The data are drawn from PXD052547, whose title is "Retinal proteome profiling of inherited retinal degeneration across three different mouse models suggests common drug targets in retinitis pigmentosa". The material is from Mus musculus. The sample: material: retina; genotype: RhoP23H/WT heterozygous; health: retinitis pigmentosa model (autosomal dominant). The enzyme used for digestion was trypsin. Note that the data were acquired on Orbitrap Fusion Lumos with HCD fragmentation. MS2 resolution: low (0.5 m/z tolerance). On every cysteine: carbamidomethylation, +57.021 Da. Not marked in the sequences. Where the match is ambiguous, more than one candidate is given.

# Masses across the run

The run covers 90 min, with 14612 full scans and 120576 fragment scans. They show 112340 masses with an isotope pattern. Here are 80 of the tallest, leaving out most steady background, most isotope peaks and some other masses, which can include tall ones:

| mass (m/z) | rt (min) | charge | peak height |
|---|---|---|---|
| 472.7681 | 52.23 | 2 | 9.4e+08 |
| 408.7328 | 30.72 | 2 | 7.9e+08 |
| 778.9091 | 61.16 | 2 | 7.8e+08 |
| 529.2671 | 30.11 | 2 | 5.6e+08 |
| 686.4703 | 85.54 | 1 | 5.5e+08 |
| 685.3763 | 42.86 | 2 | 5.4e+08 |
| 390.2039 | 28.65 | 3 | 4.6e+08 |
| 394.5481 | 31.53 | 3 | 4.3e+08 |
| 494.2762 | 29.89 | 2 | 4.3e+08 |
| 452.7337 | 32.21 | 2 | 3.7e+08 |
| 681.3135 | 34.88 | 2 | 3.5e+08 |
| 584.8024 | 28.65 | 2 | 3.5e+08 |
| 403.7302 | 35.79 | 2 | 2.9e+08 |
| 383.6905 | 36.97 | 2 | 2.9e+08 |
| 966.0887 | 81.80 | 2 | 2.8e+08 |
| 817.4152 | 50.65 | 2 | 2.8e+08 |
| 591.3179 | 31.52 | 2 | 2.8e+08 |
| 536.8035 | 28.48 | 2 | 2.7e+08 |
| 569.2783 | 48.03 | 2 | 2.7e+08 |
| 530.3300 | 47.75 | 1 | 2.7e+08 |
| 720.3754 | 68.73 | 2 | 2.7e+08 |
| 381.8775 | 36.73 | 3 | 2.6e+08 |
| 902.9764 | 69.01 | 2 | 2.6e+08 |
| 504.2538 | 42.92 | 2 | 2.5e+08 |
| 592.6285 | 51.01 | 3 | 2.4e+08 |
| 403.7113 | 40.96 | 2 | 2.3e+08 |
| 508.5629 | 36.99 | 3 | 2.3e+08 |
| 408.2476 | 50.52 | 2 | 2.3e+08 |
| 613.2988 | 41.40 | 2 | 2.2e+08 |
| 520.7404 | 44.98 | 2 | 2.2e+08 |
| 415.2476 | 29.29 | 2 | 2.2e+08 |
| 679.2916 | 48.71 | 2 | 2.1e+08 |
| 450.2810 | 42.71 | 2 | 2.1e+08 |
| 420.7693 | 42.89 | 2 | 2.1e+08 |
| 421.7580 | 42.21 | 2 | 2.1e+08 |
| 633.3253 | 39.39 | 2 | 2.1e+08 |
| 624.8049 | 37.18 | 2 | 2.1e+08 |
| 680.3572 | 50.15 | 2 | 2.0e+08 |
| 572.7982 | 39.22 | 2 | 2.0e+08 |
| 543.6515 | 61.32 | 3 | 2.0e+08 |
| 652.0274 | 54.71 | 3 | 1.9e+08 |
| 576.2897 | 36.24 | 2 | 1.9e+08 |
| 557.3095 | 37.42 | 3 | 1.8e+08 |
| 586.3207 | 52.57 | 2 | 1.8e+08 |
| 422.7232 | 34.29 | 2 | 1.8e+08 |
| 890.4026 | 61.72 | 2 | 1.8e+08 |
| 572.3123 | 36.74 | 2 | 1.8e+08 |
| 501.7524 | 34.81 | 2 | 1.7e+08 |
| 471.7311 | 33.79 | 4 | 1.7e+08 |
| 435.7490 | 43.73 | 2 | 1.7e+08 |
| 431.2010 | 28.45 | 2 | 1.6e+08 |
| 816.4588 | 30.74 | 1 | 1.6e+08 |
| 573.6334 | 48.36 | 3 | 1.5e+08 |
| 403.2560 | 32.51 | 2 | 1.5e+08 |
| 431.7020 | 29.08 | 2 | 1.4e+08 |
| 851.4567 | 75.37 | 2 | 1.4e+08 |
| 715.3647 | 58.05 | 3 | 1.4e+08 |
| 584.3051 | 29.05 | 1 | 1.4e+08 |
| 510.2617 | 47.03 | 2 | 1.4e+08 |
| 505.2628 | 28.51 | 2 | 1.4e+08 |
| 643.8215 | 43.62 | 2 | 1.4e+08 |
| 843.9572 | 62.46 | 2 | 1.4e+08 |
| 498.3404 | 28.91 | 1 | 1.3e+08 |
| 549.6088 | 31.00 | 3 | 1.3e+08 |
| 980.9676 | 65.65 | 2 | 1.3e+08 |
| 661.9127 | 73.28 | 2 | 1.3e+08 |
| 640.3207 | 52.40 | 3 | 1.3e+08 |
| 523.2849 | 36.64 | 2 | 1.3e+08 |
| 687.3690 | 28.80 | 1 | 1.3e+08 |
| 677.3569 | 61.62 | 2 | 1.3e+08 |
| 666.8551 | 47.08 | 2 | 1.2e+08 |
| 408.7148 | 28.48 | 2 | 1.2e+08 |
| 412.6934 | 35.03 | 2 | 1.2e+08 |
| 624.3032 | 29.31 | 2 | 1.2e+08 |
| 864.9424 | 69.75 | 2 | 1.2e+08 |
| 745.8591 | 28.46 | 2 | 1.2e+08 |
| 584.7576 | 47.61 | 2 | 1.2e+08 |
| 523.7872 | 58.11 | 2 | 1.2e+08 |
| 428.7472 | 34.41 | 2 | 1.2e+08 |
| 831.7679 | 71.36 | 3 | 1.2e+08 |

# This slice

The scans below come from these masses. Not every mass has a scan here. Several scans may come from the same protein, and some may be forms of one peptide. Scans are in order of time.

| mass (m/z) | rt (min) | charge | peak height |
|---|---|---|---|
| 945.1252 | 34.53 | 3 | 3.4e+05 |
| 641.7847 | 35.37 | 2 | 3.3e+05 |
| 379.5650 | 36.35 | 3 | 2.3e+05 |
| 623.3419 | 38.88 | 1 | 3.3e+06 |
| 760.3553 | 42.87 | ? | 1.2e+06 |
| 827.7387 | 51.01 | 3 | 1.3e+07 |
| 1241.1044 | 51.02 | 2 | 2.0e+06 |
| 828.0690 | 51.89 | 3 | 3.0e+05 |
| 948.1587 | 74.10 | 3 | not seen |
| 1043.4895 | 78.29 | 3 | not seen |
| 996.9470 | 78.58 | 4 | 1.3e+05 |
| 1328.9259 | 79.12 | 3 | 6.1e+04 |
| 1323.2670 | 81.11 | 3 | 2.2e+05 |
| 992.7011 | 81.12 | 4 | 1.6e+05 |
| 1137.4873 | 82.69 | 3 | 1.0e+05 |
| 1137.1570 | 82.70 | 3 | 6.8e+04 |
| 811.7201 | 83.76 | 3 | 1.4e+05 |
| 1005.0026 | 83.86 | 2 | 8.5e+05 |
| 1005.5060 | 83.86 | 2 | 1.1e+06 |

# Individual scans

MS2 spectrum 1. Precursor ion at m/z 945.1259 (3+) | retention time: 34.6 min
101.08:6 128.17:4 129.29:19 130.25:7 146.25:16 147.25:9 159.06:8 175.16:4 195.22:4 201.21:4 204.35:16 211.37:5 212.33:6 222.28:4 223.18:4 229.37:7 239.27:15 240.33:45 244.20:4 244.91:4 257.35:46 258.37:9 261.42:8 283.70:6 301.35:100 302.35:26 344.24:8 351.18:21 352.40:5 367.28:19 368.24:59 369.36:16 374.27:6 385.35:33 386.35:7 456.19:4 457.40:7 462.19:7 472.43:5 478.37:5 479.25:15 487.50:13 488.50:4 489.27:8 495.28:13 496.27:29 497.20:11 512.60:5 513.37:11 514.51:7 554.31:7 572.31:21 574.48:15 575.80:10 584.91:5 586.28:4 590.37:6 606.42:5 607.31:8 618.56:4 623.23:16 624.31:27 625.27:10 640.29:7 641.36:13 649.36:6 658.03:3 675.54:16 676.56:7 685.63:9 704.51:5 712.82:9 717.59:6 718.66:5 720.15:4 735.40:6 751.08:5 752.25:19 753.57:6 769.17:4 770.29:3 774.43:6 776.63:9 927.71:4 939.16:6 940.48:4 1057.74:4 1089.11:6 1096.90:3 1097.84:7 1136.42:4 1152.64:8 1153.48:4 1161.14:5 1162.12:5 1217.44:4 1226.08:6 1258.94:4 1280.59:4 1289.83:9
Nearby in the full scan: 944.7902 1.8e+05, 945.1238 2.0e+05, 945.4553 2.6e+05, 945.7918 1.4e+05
Fragment annotation:
mz,ion
147.25,y1
204.35,y2
301.35,y3
487.50,y4
574.48,y5
675.54,y6
712.82,y12(2+)
776.63,y13(2+)
257.35,b2
385.35,b3
513.37,b4
239.27,b2-H2O
240.33,b2-NH3
367.28,b3-H2O
368.24,b3-NH3
229.37,a2
129.29,y1-H2O or b2(2+)
641.36,b5 or b10(2+)
369.36,b3-NH3 M+1
386.35,b3 M+1
488.50,y4 M+1
676.56,y6 M+1
Best match: QQQQQQQQQQQQQQQHVTSWPGK at M+1, probability 0.30; QQQQQQQQQQQQQQ[+0.9840]QHVTSWPGK, probability 0.20; QQQQQQQQQQQQQQQ[+0.9840]HVTSWPGK, probability 0.20; QQQQQQQQQQQQ[+0.9840]QQQHVTSWPGK, probability 0.05
From: Vascular endothelial zinc finger 1 (Vezf1, Q9Z162), if the peptide is right

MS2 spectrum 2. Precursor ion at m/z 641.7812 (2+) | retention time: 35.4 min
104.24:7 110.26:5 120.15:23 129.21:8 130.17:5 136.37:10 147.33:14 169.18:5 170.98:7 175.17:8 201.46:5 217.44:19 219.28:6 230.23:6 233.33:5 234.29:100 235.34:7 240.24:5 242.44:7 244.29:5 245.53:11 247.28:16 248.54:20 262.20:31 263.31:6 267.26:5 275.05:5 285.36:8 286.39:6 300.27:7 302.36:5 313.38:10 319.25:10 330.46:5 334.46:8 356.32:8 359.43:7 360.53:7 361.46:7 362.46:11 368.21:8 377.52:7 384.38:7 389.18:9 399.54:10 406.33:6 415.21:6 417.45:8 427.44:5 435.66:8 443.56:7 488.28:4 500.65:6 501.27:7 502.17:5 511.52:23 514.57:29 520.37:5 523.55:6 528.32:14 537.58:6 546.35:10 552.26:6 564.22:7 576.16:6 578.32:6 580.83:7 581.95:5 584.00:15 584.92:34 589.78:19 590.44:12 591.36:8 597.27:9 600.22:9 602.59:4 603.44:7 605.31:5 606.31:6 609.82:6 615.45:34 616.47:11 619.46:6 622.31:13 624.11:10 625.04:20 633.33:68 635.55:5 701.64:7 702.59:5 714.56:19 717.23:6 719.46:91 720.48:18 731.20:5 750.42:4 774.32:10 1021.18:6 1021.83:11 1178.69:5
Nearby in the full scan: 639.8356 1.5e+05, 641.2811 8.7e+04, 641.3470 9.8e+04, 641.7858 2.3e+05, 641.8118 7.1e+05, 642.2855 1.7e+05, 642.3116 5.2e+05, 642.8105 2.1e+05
Fragment annotation: no assignments
Best match: unknown

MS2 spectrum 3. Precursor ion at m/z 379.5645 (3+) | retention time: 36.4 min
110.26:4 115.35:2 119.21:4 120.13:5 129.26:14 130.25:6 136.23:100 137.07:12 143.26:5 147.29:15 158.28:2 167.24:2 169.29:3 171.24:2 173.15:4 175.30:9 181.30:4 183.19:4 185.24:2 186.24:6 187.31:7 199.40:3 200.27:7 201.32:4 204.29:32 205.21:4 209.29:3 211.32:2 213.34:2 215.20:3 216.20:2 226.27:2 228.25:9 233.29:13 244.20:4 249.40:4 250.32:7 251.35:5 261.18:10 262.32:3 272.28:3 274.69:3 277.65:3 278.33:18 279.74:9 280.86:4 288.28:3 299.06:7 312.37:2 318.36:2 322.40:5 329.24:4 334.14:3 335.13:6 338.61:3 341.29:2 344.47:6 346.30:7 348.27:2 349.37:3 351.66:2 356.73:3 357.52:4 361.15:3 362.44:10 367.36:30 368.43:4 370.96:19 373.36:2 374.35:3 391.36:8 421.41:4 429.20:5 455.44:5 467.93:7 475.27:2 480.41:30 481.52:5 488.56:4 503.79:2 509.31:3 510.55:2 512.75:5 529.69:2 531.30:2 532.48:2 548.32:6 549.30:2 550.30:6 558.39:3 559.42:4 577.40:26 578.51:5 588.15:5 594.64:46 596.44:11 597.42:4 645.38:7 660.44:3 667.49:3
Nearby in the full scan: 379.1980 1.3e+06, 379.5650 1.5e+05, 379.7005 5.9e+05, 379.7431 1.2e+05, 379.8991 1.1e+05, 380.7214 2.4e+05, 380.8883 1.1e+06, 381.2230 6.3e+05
Fragment annotation:
mz,ion
175.30,y1
272.28,y2
596.44,y5
667.49,y6
261.18,y7(3+)
228.25,b2
597.42,y5 M+1
Best match: LNELAPVKPR, probability 0.99
From: High affinity choline transporter 1 (Slc5a7, Q8BGY9)

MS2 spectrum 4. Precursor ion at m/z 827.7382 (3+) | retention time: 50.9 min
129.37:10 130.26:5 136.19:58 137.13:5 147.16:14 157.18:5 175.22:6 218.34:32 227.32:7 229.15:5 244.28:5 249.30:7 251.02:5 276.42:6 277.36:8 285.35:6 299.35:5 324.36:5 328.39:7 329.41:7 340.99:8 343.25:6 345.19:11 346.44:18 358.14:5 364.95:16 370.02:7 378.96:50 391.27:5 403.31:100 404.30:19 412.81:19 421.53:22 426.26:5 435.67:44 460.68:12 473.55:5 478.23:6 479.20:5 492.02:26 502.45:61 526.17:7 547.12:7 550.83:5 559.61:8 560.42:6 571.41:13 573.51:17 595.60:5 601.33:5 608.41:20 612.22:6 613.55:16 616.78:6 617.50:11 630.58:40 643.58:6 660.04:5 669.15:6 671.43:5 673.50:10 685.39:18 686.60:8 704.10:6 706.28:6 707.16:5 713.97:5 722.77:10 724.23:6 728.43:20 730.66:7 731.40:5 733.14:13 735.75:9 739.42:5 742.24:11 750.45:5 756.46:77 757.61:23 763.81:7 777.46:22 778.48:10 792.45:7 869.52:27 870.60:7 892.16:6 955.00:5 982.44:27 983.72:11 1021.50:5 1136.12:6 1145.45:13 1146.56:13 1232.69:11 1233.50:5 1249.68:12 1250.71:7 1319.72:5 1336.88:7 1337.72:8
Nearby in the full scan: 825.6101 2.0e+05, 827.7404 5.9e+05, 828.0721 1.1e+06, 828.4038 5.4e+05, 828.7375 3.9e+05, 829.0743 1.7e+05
Fragment annotation:
mz,ion
147.16,y1
218.34,y2
346.44,y3
403.31,y4
502.45,y5
630.58,y6
777.46,y7
1021.50,y9
1249.68,y11
750.45,y13(2+)
345.19,b3
571.41,b5
685.39,b6
343.25,b6(2+)
756.46,b7
378.96,b7(2+)
869.52,b8
435.67,b8(2+)
492.02,b9(2+)
573.51,b10(2+)
1232.69,b11
739.42,b7-NH3
728.43,a7
136.19,Y immonium
404.30,y4 M+1
757.61,b7 M+1
778.48,y7 M+1
870.60,b8 M+1
1233.50,b11 M+1
1250.71,y11 M+1
Best match: TSRPENAIIYSNNEDFQVGQAK, probability 0.99
From: Transketolase (Tkt, P40142)

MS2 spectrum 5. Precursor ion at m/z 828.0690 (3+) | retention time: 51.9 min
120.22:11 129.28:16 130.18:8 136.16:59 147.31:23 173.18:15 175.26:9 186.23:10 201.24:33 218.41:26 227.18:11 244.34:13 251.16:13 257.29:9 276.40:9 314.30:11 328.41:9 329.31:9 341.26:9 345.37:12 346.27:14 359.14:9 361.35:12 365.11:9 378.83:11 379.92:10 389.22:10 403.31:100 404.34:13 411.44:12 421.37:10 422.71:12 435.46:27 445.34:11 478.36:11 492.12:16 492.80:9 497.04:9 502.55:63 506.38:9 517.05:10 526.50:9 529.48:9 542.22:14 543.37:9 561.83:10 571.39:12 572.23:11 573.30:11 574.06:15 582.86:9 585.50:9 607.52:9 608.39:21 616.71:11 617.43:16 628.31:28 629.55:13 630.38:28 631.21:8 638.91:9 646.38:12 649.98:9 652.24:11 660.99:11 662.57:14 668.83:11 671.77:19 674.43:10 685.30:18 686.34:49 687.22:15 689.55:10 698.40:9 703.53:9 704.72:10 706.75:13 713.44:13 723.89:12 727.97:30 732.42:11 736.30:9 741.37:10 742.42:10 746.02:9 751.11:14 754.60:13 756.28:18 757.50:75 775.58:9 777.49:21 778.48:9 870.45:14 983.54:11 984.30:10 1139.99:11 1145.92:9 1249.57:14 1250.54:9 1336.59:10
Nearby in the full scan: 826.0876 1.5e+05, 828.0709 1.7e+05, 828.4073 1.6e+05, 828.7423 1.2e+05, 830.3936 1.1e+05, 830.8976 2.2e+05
Relative to scan 4, this peptide measures about 0.99 Da heavier. The peaks in common include that scan's b5, y1, y3, y4, y5, y6, y7 and y11.
Fragment annotation:
mz,ion
147.31,y1
346.27,y3
403.31,y4
502.55,y5
630.38,y6
777.49,y7
1249.57,y11
1336.59,y12
668.83,y12(2+)
173.18,b3(2+)
571.39,b5
686.34,b6
757.50,b7
870.45,b8
983.54,b9
574.06,b10(2+)
617.43,b11(2+)
674.43,b12(2+)
201.24,y2-NH3
120.22,F immonium
136.16,Y immonium
404.34,y4 M+1
631.21,y6 M+1
687.22,b6 M+1
778.48,y7 M+1
1250.54,y11 M+1
Best match: TSRPEN[+0.9840]AIIYSNNEDFQVGQAK, probability 0.90
From: Transketolase (Tkt, P40142)

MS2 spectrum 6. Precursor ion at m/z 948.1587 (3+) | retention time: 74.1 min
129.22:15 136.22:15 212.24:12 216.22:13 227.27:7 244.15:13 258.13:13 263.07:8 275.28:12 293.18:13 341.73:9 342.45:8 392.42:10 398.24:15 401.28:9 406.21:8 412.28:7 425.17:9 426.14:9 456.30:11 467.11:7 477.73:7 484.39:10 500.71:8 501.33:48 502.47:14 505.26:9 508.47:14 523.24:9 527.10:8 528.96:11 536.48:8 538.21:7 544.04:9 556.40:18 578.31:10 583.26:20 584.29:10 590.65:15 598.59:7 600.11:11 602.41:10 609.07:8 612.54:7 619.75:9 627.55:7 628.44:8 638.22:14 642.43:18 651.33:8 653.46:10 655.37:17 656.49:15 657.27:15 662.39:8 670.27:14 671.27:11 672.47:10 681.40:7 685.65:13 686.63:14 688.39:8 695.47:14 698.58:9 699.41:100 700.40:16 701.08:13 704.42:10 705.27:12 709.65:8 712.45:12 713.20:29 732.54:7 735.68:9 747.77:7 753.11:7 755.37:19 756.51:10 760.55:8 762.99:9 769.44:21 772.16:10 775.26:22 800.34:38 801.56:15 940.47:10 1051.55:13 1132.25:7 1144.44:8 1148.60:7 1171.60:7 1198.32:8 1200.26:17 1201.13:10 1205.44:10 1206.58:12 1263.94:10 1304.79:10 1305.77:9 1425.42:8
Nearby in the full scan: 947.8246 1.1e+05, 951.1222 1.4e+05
Fragment annotation:
mz,ion
275.28,y2
501.33,y4
602.41,y5
699.41,y6
800.34,y7
1205.44,y10
1304.79,y11
709.65,y12(2+)
216.22,b2
670.27,b6
600.11,b11(2+)
713.20,b13(2+)
769.44,b14(2+)
681.40,y6-H2O
425.17,b4-NH3
760.55,b14-H2O(2+)
136.22,Y immonium
502.47,y4 M+1
700.40,y6 M+1
1305.77,y11 M+1
Best match: SKPEDLPSDNDILIVYELTPTPEQK at M+1, probability 0.85
From: E3 SUMO-protein ligase RanBP2 (Ranbp2, Q9ERU9)

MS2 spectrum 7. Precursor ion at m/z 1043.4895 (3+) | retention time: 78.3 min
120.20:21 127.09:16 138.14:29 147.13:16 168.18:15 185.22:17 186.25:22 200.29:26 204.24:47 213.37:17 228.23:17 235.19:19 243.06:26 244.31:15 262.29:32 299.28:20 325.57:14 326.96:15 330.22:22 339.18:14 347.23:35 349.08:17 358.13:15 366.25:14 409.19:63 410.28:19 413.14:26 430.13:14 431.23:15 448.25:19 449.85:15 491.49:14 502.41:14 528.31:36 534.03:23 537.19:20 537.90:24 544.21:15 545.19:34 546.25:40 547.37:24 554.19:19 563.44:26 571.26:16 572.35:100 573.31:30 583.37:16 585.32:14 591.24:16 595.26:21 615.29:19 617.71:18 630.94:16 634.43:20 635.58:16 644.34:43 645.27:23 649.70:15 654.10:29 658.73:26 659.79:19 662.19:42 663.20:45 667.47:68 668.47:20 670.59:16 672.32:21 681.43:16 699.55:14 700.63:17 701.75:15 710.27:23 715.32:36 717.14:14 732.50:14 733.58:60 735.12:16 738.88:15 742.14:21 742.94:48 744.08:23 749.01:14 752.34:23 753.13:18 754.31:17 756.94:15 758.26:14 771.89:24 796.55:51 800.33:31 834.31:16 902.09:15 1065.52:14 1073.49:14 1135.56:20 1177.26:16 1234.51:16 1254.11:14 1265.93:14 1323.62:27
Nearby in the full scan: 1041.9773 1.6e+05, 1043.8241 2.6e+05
Fragment annotation:
mz,ion
147.13,y1
262.29,y2
409.19,y3
572.35,y4
800.33,y6
1135.56,y9
1323.62,y11
1234.51,y24(2+)
200.29,b2
347.23,b3
448.25,b4
563.44,b5
662.19,b6
733.58,b7
834.31,b8
667.47,b14(2+)
752.34,b16(2+)
330.22,b3-NH3
431.23,b4-NH3
644.34,b6-H2O
1073.49,b11-H2O
546.25,b5-NH3 or b11(2+)
715.32,b7-H2O or b15-H2O(2+)
120.20,F immonium
410.28,y3 M+1
573.31,y4 M+1
645.27,b6-H2O M+1
Best match: QAFTDVATGSLGQGLGAACGMAYTGK[+43.0058]YFDK, probability 0.90
From: Transketolase (Tkt, P40142)

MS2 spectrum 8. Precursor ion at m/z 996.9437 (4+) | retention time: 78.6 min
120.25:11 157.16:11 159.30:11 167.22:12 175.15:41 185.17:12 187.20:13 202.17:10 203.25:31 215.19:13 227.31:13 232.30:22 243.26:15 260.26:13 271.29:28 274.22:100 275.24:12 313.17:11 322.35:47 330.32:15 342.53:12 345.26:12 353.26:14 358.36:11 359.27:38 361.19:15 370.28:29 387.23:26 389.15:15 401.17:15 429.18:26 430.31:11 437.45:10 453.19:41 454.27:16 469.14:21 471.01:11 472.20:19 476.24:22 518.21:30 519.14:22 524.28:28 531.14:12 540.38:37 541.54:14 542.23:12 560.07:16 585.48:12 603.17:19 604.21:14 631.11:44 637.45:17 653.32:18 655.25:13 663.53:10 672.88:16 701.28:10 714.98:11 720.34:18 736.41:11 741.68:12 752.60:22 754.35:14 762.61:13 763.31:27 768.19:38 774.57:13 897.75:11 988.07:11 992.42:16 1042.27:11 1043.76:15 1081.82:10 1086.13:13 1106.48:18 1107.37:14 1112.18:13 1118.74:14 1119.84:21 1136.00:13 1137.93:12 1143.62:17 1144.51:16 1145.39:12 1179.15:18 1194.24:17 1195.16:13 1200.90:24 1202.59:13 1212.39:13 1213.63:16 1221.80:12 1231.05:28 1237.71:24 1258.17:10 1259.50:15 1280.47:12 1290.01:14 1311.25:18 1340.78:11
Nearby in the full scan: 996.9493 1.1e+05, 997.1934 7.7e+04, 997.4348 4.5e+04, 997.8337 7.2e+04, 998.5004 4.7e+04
Fragment annotation:
mz,ion
175.15,y1
322.35,y2
469.14,y3
540.38,y4
653.32,y5
768.19,y6
1042.27,y19(2+)
203.25,b2
274.22,b3
387.23,b4
1202.59,b23(2+)
1231.05,b24(2+)
157.16,y1-H2O
185.17,b2-H2O
359.27,a4
1340.78,y11 or y25(2+)
120.25,F immonium
541.54,y4 M+1
Best match: MAAISESNIN[+0.9840]LCGSHCGVSIGEDGPSQMALEDLAM[+15.9949]FR, probability 0.30; MAAISESN[+0.9840]INLCGSHCGVSIGEDGPSQMALEDLAM[+15.9949]FR, probability 0.25; MAAISESNINLCGSHCGVSIGEDGPSQ[+0.9840]MALEDLAM[+15.9949]FR, probability 0.20; MAAISESNINLCGSHCGVSIGEDGPSQMALEDLAM[+15.9949]FR at M+1, probability 0.10
From: Transketolase (Tkt, P40142)

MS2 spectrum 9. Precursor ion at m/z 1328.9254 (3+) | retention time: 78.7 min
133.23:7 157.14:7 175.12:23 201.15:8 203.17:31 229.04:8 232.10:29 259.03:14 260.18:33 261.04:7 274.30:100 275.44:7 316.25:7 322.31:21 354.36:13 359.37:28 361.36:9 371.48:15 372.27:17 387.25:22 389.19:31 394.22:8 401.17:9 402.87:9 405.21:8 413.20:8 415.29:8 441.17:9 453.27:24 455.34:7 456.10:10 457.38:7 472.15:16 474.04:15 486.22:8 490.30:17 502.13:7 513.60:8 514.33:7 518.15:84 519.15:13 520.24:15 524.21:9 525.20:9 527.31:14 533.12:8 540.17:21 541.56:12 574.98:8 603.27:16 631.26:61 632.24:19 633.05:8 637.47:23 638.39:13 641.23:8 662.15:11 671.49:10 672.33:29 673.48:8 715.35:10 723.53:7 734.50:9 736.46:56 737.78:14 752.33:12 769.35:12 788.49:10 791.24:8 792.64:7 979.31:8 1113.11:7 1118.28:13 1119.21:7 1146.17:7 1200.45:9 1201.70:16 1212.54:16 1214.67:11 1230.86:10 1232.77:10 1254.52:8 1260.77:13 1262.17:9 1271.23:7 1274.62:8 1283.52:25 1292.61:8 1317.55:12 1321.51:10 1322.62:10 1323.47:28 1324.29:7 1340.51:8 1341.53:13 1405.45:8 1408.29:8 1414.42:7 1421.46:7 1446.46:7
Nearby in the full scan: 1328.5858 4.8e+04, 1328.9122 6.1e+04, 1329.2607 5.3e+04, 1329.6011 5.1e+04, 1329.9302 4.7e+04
Fragment annotation:
mz,ion
175.12,y1
322.31,y2
453.27,y3
524.21,y4
637.47,y5
752.33,y6
1212.54,y10
671.49,y11(2+)
1421.46,y26(2+)
203.17,b2
274.30,b3
387.25,b4
603.27,b6
1230.86,b24(2+)
1322.62,b26(2+)
157.14,y1-H2O
734.50,y6-H2O
672.33,b7-H2O
1200.45,y22(2+) or y33(3+)
1341.53,y11 or y25(2+)
638.39,y5 M+1
673.48,b7-H2O M+1
Best match: MAAISESNINLCGSHCGVSIGEDGPSQ[+0.9840]M[+15.9949]ALEDLAMFR, probability 0.25; MAAISESN[+0.9840]INLCGSHCGVSIGEDGPSQM[+15.9949]ALEDLAMFR, probability 0.20; MAAISESNINLCGSHCGVSIGEDGPSQM[+15.9949]ALEDLAMFR at M+1, probability 0.20; MAAISESNIN[+0.9840]LCGSHCGVSIGEDGPSQM[+15.9949]ALEDLAMFR, probability 0.20
From: Transketolase (Tkt, P40142)

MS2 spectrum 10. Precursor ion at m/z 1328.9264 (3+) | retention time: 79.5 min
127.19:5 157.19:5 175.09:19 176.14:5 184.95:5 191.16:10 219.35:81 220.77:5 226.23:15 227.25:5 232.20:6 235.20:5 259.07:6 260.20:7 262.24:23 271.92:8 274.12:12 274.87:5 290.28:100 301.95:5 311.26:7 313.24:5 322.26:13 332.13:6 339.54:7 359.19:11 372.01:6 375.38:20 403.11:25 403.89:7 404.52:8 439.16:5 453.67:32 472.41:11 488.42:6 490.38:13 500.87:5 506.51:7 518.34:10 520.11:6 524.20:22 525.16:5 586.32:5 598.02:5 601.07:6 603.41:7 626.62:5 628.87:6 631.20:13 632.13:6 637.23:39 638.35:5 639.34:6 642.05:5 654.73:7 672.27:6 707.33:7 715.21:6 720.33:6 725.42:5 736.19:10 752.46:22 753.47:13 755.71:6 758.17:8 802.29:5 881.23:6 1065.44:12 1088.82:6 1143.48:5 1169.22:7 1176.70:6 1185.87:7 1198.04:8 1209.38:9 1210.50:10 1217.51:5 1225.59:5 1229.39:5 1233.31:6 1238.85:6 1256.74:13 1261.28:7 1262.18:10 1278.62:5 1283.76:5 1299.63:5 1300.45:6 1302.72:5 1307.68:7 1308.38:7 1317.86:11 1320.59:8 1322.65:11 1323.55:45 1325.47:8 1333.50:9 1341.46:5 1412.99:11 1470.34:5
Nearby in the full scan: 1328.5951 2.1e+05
Fragment annotation:
mz,ion
175.09,y1
322.26,y2
453.67,y3
524.20,y4
637.23,y5
752.46,y6
1065.44,y9
1261.28,y23(2+)
1333.50,y25(2+)
219.35,b2
290.28,b3
403.11,b4
490.38,b5
1320.59,b12
1210.50,b23(2+)
157.19,y1-H2O
1307.68,y11-H2O
472.41,b5-H2O
1302.72,b12-H2O
191.16,a2
262.24,a3
375.38,a4
1412.99,y26(2+) or y12
525.16,y4 M+1
638.35,y5 M+1
753.47,y6 M+1
Best match: M[+15.9949]AAISESNINLCGSHCGVSIGEDGPSQ[+0.9840]MALEDLAMFR, probability 0.60; M[+15.9949]AAISESNINLCGSHCGVSIGEDGPSQMALEDLAMFR at M+1, probability 0.10
Deamidation and a 13C precursor both add about 1 Da.
From: Transketolase (Tkt, P40142), if the peptide is right

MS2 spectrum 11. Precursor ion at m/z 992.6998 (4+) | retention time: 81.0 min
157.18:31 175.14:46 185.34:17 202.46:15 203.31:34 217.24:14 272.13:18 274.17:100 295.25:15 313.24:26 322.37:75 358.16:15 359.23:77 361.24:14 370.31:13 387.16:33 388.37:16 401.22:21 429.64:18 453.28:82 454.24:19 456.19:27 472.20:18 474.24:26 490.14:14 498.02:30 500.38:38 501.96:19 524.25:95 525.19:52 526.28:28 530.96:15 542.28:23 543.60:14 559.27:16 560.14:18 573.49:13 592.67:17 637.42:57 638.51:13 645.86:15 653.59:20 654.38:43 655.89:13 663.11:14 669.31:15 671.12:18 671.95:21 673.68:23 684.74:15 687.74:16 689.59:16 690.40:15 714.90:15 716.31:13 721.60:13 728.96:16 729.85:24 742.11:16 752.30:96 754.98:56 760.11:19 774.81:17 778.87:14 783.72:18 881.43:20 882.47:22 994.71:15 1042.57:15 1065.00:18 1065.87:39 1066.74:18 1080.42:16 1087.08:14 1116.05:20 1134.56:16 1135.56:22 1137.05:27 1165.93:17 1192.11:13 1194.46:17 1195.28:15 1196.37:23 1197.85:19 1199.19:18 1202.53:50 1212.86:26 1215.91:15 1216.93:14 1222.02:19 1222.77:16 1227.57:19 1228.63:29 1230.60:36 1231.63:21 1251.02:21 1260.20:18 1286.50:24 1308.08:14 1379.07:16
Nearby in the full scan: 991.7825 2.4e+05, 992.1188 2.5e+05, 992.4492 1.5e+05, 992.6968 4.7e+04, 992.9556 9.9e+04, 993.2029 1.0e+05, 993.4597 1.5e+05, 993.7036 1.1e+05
Fragment annotation:
mz,ion
175.14,y1
322.37,y2
453.28,y3
524.25,y4
637.42,y5
752.30,y6
881.43,y7
498.02,y8(2+)
1065.87,y9
663.11,y11(2+)
754.98,y13(2+)
1192.11,y22(2+)
203.31,b2
274.17,b3
387.16,b4
474.24,b5
1080.42,b21(2+)
1230.60,b24(2+)
157.18,y1-H2O
456.19,b5-H2O
454.24,y3 M+1
638.51,y5 M+1
1066.74,y9 M+1
Best match: MAAISESNINLCGSHCGVSIGEDGPSQMALEDLAMFR, probability 0.99
From: Transketolase (Tkt, P40142)

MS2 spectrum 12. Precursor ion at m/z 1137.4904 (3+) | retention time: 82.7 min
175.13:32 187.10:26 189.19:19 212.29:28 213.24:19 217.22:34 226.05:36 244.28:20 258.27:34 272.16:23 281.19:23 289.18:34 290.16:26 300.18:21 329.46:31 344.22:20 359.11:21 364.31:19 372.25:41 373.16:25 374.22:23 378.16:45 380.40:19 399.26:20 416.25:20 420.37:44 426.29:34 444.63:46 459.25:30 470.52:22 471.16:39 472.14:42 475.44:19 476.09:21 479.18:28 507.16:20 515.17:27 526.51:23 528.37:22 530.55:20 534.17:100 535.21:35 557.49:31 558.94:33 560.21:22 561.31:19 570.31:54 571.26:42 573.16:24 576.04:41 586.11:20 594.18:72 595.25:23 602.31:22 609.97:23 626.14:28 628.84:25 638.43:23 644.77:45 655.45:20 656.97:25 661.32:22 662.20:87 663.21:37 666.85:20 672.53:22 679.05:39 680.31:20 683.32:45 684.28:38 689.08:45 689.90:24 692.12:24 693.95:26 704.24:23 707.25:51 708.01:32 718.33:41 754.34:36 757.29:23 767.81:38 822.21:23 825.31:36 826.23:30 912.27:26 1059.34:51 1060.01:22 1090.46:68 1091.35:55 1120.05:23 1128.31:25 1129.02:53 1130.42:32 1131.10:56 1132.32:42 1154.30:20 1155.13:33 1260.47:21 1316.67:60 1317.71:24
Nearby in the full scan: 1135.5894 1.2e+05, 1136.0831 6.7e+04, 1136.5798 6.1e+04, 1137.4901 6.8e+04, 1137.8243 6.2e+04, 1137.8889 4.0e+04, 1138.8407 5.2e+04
Fragment annotation:
mz,ion
175.13,y1
289.18,y2
420.37,y3
534.17,y4
662.20,y5
825.31,y6
912.27,y7
1059.34,y8
1130.42,y9
1316.67,y11
217.22,b2
364.31,b3
479.18,b4
594.18,b5
707.25,b6
822.21,b7
1154.30,b10
272.16,y2-NH3
189.19,a2
1131.10,p-H2O(3+)
535.21,y4 M+1
595.25,b5 M+1
663.21,y5 M+1
1317.71,y11 M+1
Best match: SEFDDIDMSNPNCVVIADAGEAFSYQNMNR at M+1, probability 0.85
From: Phospholysine phosphohistidine inorganic pyrophosphate phosphatase (Lhpp, Q9D7I5)

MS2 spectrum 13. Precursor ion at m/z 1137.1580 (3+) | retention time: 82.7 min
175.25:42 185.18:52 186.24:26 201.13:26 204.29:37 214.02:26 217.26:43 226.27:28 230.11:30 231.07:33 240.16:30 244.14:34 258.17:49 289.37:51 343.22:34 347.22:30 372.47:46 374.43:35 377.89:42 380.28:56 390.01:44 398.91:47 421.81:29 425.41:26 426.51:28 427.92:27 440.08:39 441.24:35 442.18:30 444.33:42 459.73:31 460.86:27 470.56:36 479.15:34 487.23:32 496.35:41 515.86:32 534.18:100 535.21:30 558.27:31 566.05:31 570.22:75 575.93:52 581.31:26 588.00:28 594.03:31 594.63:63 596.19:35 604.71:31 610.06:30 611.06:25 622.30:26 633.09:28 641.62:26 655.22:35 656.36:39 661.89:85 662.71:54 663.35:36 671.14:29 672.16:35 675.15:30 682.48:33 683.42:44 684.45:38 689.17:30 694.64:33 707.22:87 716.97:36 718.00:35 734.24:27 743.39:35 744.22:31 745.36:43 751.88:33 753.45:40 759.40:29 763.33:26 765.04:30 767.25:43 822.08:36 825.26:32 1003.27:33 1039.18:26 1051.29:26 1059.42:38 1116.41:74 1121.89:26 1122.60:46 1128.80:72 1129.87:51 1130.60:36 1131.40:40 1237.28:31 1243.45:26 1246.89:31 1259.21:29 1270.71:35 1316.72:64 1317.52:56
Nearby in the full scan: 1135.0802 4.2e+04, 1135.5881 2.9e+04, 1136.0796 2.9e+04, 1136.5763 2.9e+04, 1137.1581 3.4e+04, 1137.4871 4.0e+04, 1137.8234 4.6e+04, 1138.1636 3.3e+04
Fragment annotation:
mz,ion
175.25,y1
289.37,y2
534.18,y4
825.26,y6
1059.42,y8
1130.60,y9
1316.72,y11
1128.80,y20(2+)
217.26,b2
1131.40,p-H2O(3+)
535.21,y4 M+1
1317.52,y11 M+1
Best match: SEFDDIDMSNPNCVVIADAGEAFSYQNMNR, probability 0.99
From: Phospholysine phosphohistidine inorganic pyrophosphate phosphatase (Lhpp, Q9D7I5)

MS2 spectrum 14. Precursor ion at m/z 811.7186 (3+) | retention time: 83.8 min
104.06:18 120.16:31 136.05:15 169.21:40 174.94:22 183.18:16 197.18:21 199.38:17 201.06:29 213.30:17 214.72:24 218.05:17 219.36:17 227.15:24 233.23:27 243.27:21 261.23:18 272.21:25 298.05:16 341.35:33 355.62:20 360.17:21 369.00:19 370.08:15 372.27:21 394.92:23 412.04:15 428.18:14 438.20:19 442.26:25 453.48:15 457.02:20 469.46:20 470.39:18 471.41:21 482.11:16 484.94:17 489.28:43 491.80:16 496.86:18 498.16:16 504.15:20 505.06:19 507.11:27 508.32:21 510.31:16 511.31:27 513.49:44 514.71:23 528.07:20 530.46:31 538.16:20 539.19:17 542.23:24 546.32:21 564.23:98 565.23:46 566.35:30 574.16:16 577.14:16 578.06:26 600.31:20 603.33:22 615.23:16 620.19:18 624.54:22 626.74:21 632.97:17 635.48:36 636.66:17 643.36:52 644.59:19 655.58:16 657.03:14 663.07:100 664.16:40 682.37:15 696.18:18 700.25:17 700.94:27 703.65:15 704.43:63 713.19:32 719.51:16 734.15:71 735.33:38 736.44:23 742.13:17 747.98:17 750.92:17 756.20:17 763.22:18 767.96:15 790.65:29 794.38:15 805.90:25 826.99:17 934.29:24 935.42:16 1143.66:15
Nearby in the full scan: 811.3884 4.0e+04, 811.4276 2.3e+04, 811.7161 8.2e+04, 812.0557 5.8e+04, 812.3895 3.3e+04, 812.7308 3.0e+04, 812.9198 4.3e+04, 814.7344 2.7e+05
Fragment annotation:
mz,ion
174.94,y1
507.11,y4
564.23,y5
663.07,y6
734.15,y7
934.29,y9
703.65,y13(2+)
713.19,b5
700.25,b11(2+)
104.06,M immonium
120.16,F immonium
136.05,Y immonium
565.23,y5 M+1
664.16,y6 M+1
735.33,y7 M+1
935.42,y9 M+1
Best match: FIECYIAEQNMVSIAVGCATR at M+1, probability 0.40; FIECYIAEQN[+0.9840]MVSIAVGCATR, probability 0.30; FIECYIAEQ[+0.9840]NMVSIAVGCATR, probability 0.10
From: Transketolase (Tkt, P40142), if the peptide is right

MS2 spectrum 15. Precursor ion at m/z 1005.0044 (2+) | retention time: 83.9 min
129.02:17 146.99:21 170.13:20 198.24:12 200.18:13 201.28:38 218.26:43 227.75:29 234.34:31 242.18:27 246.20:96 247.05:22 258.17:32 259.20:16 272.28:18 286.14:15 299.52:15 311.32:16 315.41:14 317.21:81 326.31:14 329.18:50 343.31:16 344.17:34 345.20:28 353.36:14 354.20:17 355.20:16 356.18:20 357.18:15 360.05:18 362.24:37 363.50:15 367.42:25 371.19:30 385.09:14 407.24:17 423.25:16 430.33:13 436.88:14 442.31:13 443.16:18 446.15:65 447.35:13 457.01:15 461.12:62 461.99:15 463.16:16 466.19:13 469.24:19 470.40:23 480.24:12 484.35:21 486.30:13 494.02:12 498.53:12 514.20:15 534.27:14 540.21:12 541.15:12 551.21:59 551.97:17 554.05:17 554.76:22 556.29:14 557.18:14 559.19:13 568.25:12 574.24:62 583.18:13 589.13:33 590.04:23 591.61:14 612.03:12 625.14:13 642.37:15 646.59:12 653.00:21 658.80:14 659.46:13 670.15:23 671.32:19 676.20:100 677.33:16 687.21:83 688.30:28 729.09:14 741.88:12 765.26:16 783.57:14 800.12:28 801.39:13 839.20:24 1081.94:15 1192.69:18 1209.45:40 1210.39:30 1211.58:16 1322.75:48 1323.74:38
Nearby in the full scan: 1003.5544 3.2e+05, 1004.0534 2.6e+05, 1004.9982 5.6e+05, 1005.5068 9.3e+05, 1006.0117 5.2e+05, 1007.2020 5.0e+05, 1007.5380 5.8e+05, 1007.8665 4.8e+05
Fragment annotation:
mz,ion
146.99,y1
234.34,y2
362.24,y3
461.12,y4
589.13,y5
676.20,y6
1209.45,y10
1322.75,y11
246.20,b2
317.21,b3
446.15,b4
574.24,b5
687.21,b6
129.02,y1-H2O
556.29,b5-H2O
557.18,b5-NH3
670.15,b6-NH3
218.26,a2
447.35,b4 M+1
461.99,y4 M+1
677.33,y6 M+1
688.30,b6 M+1
1210.39,y10 M+1
1323.74,y11 M+1
Best match: NMAEQIIQEIYSQVQSK, probability 0.99
From: Transketolase (Tkt, P40142)

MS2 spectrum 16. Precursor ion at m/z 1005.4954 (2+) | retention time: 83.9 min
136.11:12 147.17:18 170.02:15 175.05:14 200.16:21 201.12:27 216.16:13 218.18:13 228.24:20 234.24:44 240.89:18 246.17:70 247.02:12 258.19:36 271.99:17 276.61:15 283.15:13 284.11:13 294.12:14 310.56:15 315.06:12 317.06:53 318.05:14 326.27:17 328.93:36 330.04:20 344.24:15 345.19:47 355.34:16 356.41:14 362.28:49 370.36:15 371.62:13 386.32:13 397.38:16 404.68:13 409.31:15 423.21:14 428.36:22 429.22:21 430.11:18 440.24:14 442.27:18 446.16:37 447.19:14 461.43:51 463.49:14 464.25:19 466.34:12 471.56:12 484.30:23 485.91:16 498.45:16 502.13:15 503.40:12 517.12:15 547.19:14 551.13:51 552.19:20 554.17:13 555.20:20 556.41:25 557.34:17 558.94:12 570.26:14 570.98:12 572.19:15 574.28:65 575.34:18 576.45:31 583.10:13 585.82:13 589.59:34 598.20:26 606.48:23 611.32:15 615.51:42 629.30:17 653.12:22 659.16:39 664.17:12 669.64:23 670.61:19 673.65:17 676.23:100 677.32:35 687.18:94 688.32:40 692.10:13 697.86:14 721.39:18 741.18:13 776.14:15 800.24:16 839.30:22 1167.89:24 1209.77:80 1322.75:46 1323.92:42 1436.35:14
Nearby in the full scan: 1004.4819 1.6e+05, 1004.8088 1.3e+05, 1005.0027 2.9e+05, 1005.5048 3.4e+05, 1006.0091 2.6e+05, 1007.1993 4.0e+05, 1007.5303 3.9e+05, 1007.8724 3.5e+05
Fragment annotation:
mz,ion
147.17,y1
234.24,y2
362.28,y3
461.43,y4
589.59,y5
676.23,y6
839.30,y7
1209.77,y10
1322.75,y11
246.17,b2
317.06,b3
446.16,b4
574.28,b5
687.18,b6
216.16,y2-H2O
344.24,y3-H2O
228.24,b2-H2O
428.36,b4-H2O
556.41,b5-H2O
218.18,a2
136.11,Y immonium
447.19,b4 M+1
575.34,b5 M+1
677.32,y6 M+1
688.32,b6 M+1
1323.92,y11 M+1
Best match: NMAEQIIQEIYSQVQSK at M+1, probability 0.70; NMAEQIIQ[+0.9840]EIYSQVQSK, probability 0.10
Deamidation and a 13C precursor both add about 1 Da.
From: Transketolase (Tkt, P40142)

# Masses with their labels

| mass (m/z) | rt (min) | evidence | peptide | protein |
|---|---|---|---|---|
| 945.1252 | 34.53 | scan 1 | QQQQQQQQQQQQQQQHVTSWPGK at M+1 (only a guess) | Vezf1, if the peptide is right |
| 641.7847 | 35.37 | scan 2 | unassigned | - |
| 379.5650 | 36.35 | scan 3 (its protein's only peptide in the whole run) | LNELAPVKPR | Slc5a7 (rests on one peptide) |
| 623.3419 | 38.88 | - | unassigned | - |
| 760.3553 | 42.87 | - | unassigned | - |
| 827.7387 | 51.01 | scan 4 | TSRPENAIIYSNNEDFQVGQAK | Tkt |
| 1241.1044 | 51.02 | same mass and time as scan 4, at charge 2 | TSRPENAIIYSNNEDFQVGQAK | Tkt |
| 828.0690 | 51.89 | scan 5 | TSRPEN[+0.9840]AIIYSNNEDFQVGQAK | Tkt |
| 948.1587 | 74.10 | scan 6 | SKPEDLPSDNDILIVYELTPTPEQK at M+1 | Ranbp2 |
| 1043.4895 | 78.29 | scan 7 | QAFTDVATGSLGQGLGAACGMAYTGK[+43.0058]YFDK | Tkt |
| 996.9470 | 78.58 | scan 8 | MAAISESNIN[+0.9840]LCGSHCGVSIGEDGPSQMALEDLAM[+15.9949]FR (modification uncertain) | Tkt |
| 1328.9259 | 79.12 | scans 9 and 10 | M[+15.9949]AAISESNINLCGSHCGVSIGEDGPSQ[+0.9840]MALEDLAMFR (uncertain) | Tkt, if the peptide is right |
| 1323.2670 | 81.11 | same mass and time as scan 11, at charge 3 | MAAISESNINLCGSHCGVSIGEDGPSQMALEDLAMFR | Tkt |
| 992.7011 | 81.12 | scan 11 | MAAISESNINLCGSHCGVSIGEDGPSQMALEDLAMFR | Tkt |
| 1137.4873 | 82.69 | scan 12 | SEFDDIDMSNPNCVVIADAGEAFSYQNMNR at M+1 | Lhpp |
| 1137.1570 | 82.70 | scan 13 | SEFDDIDMSNPNCVVIADAGEAFSYQNMNR | Lhpp |
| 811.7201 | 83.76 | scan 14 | FIECYIAEQNMVSIAVGCATR at M+1 (only a guess) | Tkt, if the peptide is right |
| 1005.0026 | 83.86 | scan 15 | NMAEQIIQEIYSQVQSK | Tkt |
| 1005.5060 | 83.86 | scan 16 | NMAEQIIQEIYSQVQSK at M+1 (uncertain) | Tkt |

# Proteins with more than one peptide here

- Scans 4, 5, 7, 8, 9, 11, 15 and 16: 4 peptides of Transketolase (Tkt, P40142). These scans cover residues 115-144, 265-281, 402-438 and 472-493 of its 623 residues. Scans 10 and 14 may belong here too.